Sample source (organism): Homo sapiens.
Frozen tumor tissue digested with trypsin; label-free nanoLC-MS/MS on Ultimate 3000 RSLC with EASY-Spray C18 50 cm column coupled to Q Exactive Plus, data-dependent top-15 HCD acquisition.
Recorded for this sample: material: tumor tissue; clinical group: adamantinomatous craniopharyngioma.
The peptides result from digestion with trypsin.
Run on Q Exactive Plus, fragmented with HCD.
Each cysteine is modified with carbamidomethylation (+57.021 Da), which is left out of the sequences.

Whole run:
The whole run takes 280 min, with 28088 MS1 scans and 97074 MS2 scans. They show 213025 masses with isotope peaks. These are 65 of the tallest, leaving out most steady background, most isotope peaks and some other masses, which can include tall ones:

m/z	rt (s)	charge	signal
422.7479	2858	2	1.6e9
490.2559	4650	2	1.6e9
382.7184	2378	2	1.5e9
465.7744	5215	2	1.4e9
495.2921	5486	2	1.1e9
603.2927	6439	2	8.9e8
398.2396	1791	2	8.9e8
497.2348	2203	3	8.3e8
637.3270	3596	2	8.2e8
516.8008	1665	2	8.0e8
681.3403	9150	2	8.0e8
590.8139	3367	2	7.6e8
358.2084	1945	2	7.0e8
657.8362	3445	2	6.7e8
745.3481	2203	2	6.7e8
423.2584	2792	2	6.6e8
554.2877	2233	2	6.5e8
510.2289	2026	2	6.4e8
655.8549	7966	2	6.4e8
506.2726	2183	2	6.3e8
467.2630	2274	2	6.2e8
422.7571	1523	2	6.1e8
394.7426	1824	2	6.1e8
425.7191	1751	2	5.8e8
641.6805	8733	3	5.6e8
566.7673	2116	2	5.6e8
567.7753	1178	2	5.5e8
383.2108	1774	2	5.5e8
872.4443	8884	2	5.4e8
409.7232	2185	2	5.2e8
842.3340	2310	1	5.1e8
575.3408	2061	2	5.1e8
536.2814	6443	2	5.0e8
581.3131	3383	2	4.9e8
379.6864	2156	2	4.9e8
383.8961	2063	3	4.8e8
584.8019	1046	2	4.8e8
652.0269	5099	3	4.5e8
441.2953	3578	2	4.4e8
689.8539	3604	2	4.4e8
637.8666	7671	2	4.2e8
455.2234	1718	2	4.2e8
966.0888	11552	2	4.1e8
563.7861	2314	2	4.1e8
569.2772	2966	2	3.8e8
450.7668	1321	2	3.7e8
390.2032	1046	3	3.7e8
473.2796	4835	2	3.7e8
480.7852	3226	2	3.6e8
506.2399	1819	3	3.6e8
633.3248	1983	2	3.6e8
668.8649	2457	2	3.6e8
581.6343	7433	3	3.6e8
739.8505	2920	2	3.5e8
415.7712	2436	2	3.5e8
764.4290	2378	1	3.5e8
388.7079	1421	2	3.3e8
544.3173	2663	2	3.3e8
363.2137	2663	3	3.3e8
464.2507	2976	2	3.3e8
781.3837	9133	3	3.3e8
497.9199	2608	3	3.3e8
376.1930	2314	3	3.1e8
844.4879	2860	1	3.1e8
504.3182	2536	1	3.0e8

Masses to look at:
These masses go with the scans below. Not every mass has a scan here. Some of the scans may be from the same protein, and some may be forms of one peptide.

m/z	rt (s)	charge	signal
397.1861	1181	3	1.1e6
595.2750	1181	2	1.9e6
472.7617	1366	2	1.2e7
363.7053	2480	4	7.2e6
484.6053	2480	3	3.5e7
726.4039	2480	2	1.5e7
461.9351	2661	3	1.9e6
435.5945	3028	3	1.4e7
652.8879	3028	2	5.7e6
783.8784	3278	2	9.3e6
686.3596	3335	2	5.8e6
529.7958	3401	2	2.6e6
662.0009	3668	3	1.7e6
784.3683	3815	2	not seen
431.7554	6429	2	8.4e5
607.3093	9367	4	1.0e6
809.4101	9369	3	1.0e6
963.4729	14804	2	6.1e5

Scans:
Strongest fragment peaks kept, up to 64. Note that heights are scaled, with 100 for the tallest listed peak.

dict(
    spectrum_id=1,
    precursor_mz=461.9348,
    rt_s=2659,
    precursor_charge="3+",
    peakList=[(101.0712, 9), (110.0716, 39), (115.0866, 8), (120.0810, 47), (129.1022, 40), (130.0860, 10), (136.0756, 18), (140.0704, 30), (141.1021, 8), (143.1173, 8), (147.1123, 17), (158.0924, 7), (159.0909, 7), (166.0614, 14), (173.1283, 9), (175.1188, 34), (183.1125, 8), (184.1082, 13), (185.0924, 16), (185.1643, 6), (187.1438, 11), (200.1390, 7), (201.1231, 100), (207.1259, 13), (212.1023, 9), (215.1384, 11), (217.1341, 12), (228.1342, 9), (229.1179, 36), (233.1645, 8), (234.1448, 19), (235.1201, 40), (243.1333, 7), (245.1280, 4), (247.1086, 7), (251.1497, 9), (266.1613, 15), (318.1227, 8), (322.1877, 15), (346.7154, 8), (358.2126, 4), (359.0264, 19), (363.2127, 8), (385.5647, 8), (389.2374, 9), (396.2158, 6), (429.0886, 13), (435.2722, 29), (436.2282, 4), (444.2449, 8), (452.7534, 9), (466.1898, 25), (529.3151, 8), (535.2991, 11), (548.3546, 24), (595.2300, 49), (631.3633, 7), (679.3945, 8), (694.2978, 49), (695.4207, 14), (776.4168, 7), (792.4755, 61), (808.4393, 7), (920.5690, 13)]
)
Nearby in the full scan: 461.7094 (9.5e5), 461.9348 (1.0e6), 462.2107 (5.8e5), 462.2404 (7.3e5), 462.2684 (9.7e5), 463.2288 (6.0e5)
Assignments: {"a1": 101.0712, "H immonium": 110.0716, "F immonium": 120.0810, "y1-NH3": 158.0924, "y1": 175.1188, "b2-H2O": 212.1023, "y2": 322.1877, "int PFL": 358.2126, "int PHK": 363.2127, "y9^3+": 385.5647, "y3": 435.2722, "y8^2+": 529.3151, "y4": 548.3546, "y5": 695.4207, "y6": 792.4755, "y7": 920.5690}
Candidate sequences:
1. QTPHKPFLLFR, probability 0.99

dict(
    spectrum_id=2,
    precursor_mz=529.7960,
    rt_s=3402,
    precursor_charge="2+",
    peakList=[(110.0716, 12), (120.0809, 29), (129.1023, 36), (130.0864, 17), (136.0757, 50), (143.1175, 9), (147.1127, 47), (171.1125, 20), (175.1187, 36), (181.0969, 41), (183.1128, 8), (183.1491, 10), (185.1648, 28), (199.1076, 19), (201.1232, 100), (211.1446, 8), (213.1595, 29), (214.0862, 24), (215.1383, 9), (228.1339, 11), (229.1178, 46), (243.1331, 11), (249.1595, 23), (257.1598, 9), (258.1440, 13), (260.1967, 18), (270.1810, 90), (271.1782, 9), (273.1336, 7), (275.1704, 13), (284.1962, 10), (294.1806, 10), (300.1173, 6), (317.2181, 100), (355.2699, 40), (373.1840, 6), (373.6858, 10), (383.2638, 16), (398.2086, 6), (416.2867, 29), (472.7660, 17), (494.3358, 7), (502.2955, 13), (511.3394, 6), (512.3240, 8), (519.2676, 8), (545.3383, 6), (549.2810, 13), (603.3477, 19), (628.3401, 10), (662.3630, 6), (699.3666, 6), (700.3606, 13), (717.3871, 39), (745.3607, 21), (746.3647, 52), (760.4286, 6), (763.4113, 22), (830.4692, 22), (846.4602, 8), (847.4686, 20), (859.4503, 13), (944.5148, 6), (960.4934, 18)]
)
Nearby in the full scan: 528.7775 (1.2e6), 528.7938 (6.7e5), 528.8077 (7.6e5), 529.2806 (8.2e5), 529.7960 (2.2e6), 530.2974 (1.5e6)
Assignments: {"y1-H2O": 129.1023, "y1-NH3": 130.0864, "y1": 147.1127, "a2": 201.1232, "int GGI": 228.1339, "b2": 229.1178, "y2-H2O": 257.1598, "y2-NH3": 258.1440, "y2": 275.1704, "y5": 502.2955, "y6": 603.3477, "y7-NH3": 700.3606, "y7": 717.3871, "y8": 830.4692}
Candidate sequences:
1. DLLNTGGIQK, probability 0.99

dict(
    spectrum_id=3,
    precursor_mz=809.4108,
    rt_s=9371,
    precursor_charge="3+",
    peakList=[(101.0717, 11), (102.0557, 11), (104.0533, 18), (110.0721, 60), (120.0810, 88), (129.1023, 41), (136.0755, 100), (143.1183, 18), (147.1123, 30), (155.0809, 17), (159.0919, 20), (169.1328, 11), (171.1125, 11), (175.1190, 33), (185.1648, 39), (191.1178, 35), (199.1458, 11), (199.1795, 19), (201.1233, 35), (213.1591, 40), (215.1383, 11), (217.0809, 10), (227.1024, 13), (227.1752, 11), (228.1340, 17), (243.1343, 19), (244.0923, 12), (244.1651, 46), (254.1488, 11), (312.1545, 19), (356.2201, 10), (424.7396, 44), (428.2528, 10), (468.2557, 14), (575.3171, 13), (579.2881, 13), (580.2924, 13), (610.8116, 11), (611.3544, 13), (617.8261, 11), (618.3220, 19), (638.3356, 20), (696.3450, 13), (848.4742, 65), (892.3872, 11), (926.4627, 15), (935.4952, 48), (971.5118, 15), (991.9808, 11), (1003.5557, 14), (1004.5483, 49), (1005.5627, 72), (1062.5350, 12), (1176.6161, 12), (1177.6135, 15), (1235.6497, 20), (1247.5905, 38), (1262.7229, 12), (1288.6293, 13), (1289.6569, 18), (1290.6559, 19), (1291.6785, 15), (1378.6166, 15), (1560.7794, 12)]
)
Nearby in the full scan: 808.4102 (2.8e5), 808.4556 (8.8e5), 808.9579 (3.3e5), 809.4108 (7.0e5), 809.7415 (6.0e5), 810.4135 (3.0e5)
Assignments: {"Q immonium": 101.0717, "E immonium": 102.0557, "M immonium": 104.0533, "H immonium": 110.0721, "F immonium": 120.0810, "y1": 175.1190, "y7^2+": 424.7396, "b4": 428.2528, "y8^2+": 468.2557, "b5": 575.3171, "y5": 638.3356, "y7": 848.4742, "y16^2+": 926.4627, "y8": 935.4952, "b19^2+": 1062.5350, "b11": 1247.5905, "b12": 1378.6166}
Candidate sequences:
1. KGLEFPMTDLDMLSPIHTPQR, probability 0.90

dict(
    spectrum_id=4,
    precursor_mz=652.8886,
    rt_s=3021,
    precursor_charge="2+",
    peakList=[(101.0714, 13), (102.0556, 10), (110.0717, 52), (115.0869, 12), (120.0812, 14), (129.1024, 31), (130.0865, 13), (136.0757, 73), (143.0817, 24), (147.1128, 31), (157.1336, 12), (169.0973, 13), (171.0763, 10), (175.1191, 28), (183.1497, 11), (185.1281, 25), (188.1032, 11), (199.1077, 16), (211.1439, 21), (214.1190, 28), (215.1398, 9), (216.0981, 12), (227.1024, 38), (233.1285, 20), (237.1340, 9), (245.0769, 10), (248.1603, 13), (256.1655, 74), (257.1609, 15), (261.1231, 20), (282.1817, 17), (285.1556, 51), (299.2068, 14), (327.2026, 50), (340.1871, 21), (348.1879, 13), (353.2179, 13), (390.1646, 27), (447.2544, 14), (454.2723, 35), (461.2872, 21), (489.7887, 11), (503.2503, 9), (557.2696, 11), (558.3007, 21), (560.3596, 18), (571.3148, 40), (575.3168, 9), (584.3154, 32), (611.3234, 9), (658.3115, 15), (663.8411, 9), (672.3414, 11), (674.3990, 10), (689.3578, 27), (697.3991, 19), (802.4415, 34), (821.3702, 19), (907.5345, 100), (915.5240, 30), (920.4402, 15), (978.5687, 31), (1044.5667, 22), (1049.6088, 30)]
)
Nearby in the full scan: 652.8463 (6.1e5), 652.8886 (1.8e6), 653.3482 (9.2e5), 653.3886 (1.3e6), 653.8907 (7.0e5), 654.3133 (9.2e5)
Assignments: {"H immonium": 110.0717, "a2": 115.0869, "y1-H2O": 129.1024, "y1-NH3": 130.0865, "b2": 143.0817, "y1": 147.1128, "b3": 256.1655, "int API": 282.1817, "a4": 299.2068, "b4": 327.2026, "y3": 348.1879, "int IAAP": 353.2179, "y4": 447.2544, "y8^2+": 454.2723, "int PILH": 461.2872, "y9^2+": 489.7887, "int PILHV": 560.3596, "y5": 584.3154, "int PILHVN": 674.3990, "y6": 697.3991, "y8": 907.5345, "y9": 978.5687, "y10": 1049.6088}
Candidate sequences:
1. AAIAAPILHVNSK, probability 0.99
Probable second peptide in the scan: YPEIINSNQVK, 2+, precursor 652.85. Ions: b2 261.1231, b3 390.1646, b4 503.2503, y5 575.3168, y6 689.3578, y7 802.4415, y8 915.5240, y9 1044.5667

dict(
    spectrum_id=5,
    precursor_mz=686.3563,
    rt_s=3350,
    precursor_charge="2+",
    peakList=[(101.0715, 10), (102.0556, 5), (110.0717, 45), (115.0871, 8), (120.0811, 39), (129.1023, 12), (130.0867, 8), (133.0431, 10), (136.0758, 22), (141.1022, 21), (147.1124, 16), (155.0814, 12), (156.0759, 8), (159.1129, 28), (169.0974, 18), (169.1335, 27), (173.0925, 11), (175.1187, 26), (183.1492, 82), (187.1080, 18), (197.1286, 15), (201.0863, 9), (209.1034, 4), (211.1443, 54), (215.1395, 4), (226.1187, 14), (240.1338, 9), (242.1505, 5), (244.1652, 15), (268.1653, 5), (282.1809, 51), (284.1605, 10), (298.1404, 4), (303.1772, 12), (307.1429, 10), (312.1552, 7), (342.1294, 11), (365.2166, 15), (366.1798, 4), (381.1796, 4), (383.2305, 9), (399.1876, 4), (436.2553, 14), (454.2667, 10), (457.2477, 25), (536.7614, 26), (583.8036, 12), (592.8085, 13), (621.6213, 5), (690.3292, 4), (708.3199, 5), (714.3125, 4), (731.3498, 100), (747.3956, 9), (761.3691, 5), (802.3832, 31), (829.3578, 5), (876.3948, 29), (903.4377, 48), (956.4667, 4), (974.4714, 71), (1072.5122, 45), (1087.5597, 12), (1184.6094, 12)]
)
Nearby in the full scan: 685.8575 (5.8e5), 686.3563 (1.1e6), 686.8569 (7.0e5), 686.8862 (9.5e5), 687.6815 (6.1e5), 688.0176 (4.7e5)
Assignments: {"E immonium": 102.0556, "y1-H2O": 129.1023, "y1-NH3": 130.0867, "y1": 147.1124, "a2": 159.1129, "b2-H2O": 169.0974, "b2": 187.1080, "y2": 244.1652, "b3-H2O": 282.1809, "int PVD": 312.1552, "y10^2+": 536.7614, "y6": 690.3292, "y7": 761.3691, "y8": 876.3948, "y10": 1072.5122}
Candidate sequences:
1. VSIPVDATESEPK, probability 0.98
Probable second peptide in the scan: SVPLATAPMAEQR, 2+, precursor 685.86. Ions: y1 175.1187, b3 284.1605, y2 303.1772, y6 731.3498, y7 802.3832, y8 903.4377, y9 974.4714, y10 1087.5597, y11 1184.6094

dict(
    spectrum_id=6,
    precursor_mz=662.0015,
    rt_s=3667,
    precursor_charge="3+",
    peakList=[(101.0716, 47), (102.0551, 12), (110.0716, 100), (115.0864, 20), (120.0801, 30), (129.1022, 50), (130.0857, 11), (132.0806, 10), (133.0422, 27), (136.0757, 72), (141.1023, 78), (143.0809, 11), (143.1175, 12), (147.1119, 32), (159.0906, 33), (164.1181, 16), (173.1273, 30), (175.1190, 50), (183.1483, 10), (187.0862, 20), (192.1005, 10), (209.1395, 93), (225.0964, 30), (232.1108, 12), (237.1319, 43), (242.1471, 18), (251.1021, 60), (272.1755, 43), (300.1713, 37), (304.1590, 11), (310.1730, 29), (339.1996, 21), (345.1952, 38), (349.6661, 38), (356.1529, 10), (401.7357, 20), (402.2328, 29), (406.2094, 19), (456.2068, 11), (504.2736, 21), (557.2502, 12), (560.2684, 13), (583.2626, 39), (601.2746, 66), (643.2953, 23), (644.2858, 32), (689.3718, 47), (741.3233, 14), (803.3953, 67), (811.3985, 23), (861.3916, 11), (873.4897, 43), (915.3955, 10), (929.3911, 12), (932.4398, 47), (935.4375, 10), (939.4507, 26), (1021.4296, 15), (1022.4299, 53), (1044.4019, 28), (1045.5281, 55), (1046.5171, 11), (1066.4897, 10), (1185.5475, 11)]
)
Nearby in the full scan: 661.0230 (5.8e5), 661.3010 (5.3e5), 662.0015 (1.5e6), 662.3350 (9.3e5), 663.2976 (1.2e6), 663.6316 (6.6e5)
Assignments: {"Q immonium": 101.0716, "E immonium": 102.0551, "H immonium": 110.0716, "F immonium": 120.0801, "y1": 175.1190, "b2": 225.0964, "y2": 304.1590, "int PLQ": 339.1996, "b6^2+": 349.6661, "b7^2+": 406.2094, "y4": 504.2736, "b5-H2O": 583.2626, "b5": 601.2746, "y7": 803.3953, "b7": 811.3985, "y8-NH3": 915.3955, "y8": 932.4398, "b8": 939.4507, "y9": 1045.5281}
Candidate sequences:
1. SHQTFPLQLENGQTVER, probability 0.99

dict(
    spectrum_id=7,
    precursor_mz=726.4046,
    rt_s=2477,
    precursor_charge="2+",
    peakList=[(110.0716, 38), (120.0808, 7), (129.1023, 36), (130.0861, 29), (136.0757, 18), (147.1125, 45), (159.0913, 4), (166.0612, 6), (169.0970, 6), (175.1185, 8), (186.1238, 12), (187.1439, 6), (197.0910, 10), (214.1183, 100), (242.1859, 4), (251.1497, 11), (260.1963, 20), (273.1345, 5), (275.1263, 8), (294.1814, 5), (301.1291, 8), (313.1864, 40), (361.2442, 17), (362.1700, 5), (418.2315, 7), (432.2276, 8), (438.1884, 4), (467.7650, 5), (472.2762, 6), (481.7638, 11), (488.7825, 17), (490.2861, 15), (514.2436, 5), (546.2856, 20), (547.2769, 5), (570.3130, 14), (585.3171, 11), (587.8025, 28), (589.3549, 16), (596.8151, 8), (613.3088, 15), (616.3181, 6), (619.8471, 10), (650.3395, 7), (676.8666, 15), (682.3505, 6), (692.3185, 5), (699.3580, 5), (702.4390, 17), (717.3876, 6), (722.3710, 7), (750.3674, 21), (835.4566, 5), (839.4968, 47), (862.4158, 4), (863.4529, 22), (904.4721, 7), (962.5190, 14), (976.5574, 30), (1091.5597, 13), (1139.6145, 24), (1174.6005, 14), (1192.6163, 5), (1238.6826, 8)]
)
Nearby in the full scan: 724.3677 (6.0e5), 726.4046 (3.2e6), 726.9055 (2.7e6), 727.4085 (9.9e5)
Assignments: {"H immonium": 110.0716, "y1-H2O": 129.1023, "y1-NH3": 130.0861, "Y immonium": 136.0757, "y1": 147.1125, "a2": 186.1238, "b2-NH3": 197.0910, "b2": 214.1183, "y2-H2O": 242.1859, "int HL": 251.1497, "y2": 260.1963, "int YH-CO": 273.1345, "int HH": 275.1263, "int YH": 301.1291, "b3": 313.1864, "y3": 361.2442, "b7^2+": 432.2276, "int YHH": 438.1884, "y4-H2O": 472.2762, "b8^2+": 481.7638, "y8^2+": 488.7825, "y4": 490.2861, "int NVYH": 514.2436, "b9^2+": 546.2856, "y9^2+": 570.3130, "a5": 585.3171, "b10-H2O^2+": 587.8025, "y5": 589.3549, "b5": 613.3088, "y10^2+": 619.8471, "y11^2+": 676.8666, "y6": 702.4390, "a6": 722.3710, "b6": 750.3674, "a7": 835.4566, "y7": 839.4968, "b7": 863.4529, "b8": 962.5190, "y8": 976.5574, "b9": 1091.5597, "y9": 1139.6145, "b10-H2O": 1174.6005, "b10": 1192.6163, "y10": 1238.6826}
Candidate sequences:
1. VNVYHHLVETLK, probability 0.99

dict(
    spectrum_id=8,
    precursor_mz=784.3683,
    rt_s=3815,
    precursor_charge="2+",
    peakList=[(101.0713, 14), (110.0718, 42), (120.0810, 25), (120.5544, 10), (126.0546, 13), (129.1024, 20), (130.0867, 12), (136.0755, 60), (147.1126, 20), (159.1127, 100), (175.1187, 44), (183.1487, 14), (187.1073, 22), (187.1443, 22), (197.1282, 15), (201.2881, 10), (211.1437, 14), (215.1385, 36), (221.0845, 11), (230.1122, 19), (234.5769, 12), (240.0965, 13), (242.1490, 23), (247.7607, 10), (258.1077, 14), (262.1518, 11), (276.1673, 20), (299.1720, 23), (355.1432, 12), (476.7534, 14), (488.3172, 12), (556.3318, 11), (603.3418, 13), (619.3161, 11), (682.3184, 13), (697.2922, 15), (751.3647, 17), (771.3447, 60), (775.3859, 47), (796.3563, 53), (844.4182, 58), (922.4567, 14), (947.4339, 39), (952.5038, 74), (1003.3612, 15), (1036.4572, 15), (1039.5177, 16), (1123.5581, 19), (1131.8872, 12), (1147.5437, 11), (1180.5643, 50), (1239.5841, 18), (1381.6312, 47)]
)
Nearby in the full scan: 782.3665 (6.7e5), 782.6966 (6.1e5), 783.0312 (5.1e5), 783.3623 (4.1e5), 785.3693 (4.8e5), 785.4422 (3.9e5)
Assignments: {"F immonium": 120.0810, "a2": 159.1127, "y1": 175.1187, "b2": 187.1073, "y2": 276.1673, "y4": 488.3172, "y5": 603.3418, "y15-H2O^2+": 682.3184, "y7": 775.3859, "y8": 922.4567, "y11": 1123.5581, "y12": 1180.5643, "y15": 1381.6312}
Candidate sequences:
1. SVGGSGGGSFGDN(+0.98)LVTR, probability 0.98

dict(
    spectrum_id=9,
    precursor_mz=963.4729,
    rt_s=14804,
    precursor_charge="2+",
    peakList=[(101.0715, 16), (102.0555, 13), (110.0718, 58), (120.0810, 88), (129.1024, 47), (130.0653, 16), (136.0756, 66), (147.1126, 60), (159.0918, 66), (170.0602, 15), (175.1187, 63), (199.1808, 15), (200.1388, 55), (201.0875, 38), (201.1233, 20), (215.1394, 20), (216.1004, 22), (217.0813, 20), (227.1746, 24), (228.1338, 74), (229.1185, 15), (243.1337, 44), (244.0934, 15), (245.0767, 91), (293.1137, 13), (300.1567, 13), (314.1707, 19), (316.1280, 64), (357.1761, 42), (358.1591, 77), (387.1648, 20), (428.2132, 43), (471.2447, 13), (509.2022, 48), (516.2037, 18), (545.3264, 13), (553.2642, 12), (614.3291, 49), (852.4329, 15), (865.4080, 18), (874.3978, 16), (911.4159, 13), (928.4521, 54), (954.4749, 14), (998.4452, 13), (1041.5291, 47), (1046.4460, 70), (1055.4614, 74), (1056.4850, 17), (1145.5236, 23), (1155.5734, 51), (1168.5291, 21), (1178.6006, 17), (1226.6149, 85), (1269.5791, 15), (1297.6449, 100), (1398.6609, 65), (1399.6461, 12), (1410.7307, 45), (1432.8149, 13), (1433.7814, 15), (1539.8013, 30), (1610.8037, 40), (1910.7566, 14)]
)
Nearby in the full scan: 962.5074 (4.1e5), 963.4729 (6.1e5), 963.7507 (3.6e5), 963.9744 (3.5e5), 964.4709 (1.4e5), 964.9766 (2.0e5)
Assignments: {"Q immonium": 101.0715, "E immonium": 102.0555, "Y immonium": 136.0756, "W immonium": 159.0918, "y1": 175.1187, "int AEI": 314.1707, "b2": 316.1280, "b3": 387.1648, "int IQAD": 428.2132, "b4": 516.2037, "y4": 614.3291, "y7-NH3": 911.4159, "y7": 928.4521, "p-H2O^2+": 954.4749, "y8": 1041.5291, "y9": 1155.5734, "y10": 1226.6149, "y11": 1297.6449, "y12": 1410.7307, "y13": 1539.8013, "y14": 1610.8037}
Candidate sequences:
1. WEAEIAANIQADYLYR, probability 0.99

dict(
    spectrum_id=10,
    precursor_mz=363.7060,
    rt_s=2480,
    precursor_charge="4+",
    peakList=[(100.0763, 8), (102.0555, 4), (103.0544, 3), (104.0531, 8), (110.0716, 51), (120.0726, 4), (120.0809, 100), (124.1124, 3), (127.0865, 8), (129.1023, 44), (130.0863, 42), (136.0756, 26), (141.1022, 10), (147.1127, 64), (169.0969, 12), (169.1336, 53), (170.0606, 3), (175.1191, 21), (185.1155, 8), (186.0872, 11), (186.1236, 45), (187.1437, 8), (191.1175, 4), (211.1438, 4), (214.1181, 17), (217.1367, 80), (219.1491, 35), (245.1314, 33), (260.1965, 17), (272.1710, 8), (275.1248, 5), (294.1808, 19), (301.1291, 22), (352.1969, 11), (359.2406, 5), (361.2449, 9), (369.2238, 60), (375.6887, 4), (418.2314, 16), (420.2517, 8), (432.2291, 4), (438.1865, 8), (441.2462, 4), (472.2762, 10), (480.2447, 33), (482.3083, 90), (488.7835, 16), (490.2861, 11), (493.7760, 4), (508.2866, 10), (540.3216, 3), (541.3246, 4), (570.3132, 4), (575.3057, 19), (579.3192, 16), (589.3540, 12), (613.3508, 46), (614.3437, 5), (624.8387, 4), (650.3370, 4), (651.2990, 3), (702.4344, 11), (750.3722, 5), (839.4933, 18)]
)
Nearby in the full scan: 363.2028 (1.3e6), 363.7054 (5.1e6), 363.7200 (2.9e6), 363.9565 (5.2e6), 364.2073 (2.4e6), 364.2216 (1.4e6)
Same neutral mass as scan 7, at another charge and at about the same time. Recurring here: scan 7's y2, y3, y4, y5, y6, y7, y8^2+ and y9^2+.
Assignments: {"E immonium": 102.0555, "H immonium": 110.0716, "y1-H2O": 129.1023, "y1-NH3": 130.0863, "Y immonium": 136.0756, "y1": 147.1127, "a2": 186.1236, "b2": 214.1181, "y2": 260.1965, "y3": 361.2449, "b6^2+": 375.6887, "y7^2+": 420.2517, "b7^2+": 432.2291, "int YHH": 438.1865, "y4-H2O": 472.2762, "y8^2+": 488.7835, "y4": 490.2861, "y9^2+": 570.3132, "y5": 589.3540, "y6": 702.4344, "b6": 750.3722, "y7": 839.4933}
Candidate sequences:
1. VNVYHHLVETLK, probability 0.99

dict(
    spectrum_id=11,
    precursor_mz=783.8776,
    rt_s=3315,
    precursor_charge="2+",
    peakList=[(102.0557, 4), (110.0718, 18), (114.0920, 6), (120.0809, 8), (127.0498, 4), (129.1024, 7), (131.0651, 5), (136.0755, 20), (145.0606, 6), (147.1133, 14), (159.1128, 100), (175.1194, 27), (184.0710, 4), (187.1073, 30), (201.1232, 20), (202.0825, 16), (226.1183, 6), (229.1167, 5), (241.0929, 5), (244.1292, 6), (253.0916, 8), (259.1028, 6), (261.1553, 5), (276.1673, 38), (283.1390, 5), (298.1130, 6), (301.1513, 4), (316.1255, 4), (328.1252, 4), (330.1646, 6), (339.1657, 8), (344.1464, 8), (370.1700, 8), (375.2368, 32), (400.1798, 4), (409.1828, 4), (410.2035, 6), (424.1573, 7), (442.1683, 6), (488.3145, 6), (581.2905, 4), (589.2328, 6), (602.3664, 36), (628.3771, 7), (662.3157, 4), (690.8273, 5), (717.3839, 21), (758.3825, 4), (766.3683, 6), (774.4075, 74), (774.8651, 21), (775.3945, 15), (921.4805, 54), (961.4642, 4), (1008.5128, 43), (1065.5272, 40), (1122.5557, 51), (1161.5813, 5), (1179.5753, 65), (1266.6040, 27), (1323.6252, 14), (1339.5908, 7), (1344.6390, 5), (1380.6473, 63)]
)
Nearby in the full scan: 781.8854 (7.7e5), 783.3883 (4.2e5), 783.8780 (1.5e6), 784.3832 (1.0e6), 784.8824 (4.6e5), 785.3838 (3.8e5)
Relative to scan 8, the neutral mass is about 0.98 Da lighter. The peaks in common include scan 8's b2, y1, y2 and y4. Shifted by that mass: scan 8's y5 to 602.3664, y7 to 774.4075, y8 to 921.4805, y11 to 1122.5557, y12 to 1179.5753.
Assignments: {"F immonium": 120.0809, "int GS-H2O": 127.0498, "int GS": 145.0606, "a2": 159.1128, "y1": 175.1194, "int GGS-H2O": 184.0710, "b2": 187.1073, "int VT": 201.1232, "int GGS": 202.0825, "b3-H2O": 226.1183, "b3": 244.1292, "int GGSG": 259.1028, "y2": 276.1673, "b4-H2O": 283.1390, "b4": 301.1513, "b5-H2O": 370.1700, "y3": 375.2368, "int GDNL": 400.1798, "y4": 488.3145, "y12-H2O^2+": 581.2905, "y5": 602.3664, "y14^2+": 662.3157, "y15^2+": 690.8273, "y6": 717.3839, "y7": 774.4075, "p-H2O^2+": 774.8651, "y8": 921.4805, "y9": 1008.5128, "y10": 1065.5272, "y11": 1122.5557, "y12-H2O": 1161.5813, "y12": 1179.5753, "y13": 1266.6040, "y14": 1323.6252, "y15": 1380.6473}
Candidate sequences:
1. SVGGSGGGSFGDNLVTR, probability 0.99

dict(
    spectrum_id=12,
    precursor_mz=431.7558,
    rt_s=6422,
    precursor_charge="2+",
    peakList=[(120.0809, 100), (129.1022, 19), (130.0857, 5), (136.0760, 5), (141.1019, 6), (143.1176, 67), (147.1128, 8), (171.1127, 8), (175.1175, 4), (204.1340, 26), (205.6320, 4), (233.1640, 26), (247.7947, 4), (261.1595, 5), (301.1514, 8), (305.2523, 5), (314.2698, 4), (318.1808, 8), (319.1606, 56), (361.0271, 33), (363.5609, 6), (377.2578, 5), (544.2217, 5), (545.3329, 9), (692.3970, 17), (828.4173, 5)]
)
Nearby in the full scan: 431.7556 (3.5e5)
Assignments: {"F immonium": 120.0809, "y1-H2O": 129.1022, "y1-NH3": 130.0857, "a2": 143.1176, "y1": 147.1128, "b2": 171.1127, "y2": 204.1340, "int LF-CO": 233.1640, "int LF": 261.1595, "y3-H2O": 301.1514, "b3": 318.1808, "y3": 319.1606, "y5": 545.3329, "y6": 692.3970}
Candidate sequences:
1. GLFIIDGK, probability 0.99

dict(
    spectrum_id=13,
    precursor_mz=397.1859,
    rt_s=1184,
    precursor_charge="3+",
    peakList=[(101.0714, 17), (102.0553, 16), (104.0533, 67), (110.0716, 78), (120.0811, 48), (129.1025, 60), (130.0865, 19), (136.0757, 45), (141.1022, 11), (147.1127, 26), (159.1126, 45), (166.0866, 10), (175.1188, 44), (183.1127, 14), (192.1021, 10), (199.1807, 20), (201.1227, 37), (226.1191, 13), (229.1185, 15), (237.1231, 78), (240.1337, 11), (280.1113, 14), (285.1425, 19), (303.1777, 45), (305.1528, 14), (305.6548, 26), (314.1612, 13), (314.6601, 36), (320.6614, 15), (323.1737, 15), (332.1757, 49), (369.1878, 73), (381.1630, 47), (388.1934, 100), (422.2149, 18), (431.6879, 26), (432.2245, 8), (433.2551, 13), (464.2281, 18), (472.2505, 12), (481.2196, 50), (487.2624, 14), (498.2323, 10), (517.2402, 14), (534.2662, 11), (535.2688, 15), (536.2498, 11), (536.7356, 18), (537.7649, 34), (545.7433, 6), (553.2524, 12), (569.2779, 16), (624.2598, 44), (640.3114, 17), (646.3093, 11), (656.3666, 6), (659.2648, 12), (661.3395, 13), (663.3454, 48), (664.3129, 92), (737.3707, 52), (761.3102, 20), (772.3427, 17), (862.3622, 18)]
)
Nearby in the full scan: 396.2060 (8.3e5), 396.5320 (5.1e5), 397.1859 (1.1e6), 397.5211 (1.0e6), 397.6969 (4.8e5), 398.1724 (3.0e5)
Assignments: {"E immonium": 102.0553, "M immonium": 104.0533, "H immonium": 110.0716, "y1": 175.1188, "a2": 201.1227, "b2": 229.1185, "y6^2+": 381.1630, "y7^2+": 431.6879, "y4": 464.2281, "y8^2+": 481.2196, "y9-H2O^2+": 536.7356, "y9^2+": 545.7433, "y5": 624.2598, "y6": 761.3102, "y7": 862.3622}
Candidate sequences:
1. VEVTHCGTMR, probability 0.99

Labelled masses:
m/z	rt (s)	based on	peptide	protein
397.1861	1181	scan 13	VEVTHCGTMR	AGO3
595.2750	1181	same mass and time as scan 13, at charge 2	VEVTHCGTMR	AGO3
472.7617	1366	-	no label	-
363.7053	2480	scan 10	VNVYHHLVETLK	GGT5
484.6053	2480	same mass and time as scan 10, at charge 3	VNVYHHLVETLK	GGT5
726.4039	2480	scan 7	VNVYHHLVETLK	GGT5
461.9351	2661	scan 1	QTPHKPFLLFR	SLC27A2
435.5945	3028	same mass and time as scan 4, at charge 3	AAIAAPILHVNSK	GGT5
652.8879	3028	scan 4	AAIAAPILHVNSK	GGT5
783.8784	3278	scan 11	SVGGSGGGSFGDNLVTR	LMNA
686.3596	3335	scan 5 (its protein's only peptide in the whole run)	VSIPVDATESEPK	ARB2A (rests on one peptide)
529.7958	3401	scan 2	DLLNTGGIQK	PKP2
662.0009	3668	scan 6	SHQTFPLQLENGQTVER	AGO3
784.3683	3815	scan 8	SVGGSGGGSFGDN(+0.98)LVTR	LMNA
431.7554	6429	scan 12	GLFIIDGK	PRDX2
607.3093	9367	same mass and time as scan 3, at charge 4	KGLEFPMTDLDMLSPIHTPQR	TOM1
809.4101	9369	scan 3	KGLEFPMTDLDMLSPIHTPQR	TOM1
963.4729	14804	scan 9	WEAEIAANIQADYLYR	NDUFS8

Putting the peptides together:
- Scans 4, 7 and 10: 2 peptides of Glutathione hydrolase 5 proenzyme (GGT5, P36269). These scans cover residues 316-327 and 515-527 of its 586 residues.
- Scans 6 and 13: 2 peptides of Protein argonaute-3 (AGO3, Q9H9G7). These scans cover residues 268-277 and 291-307 of its 860 residues.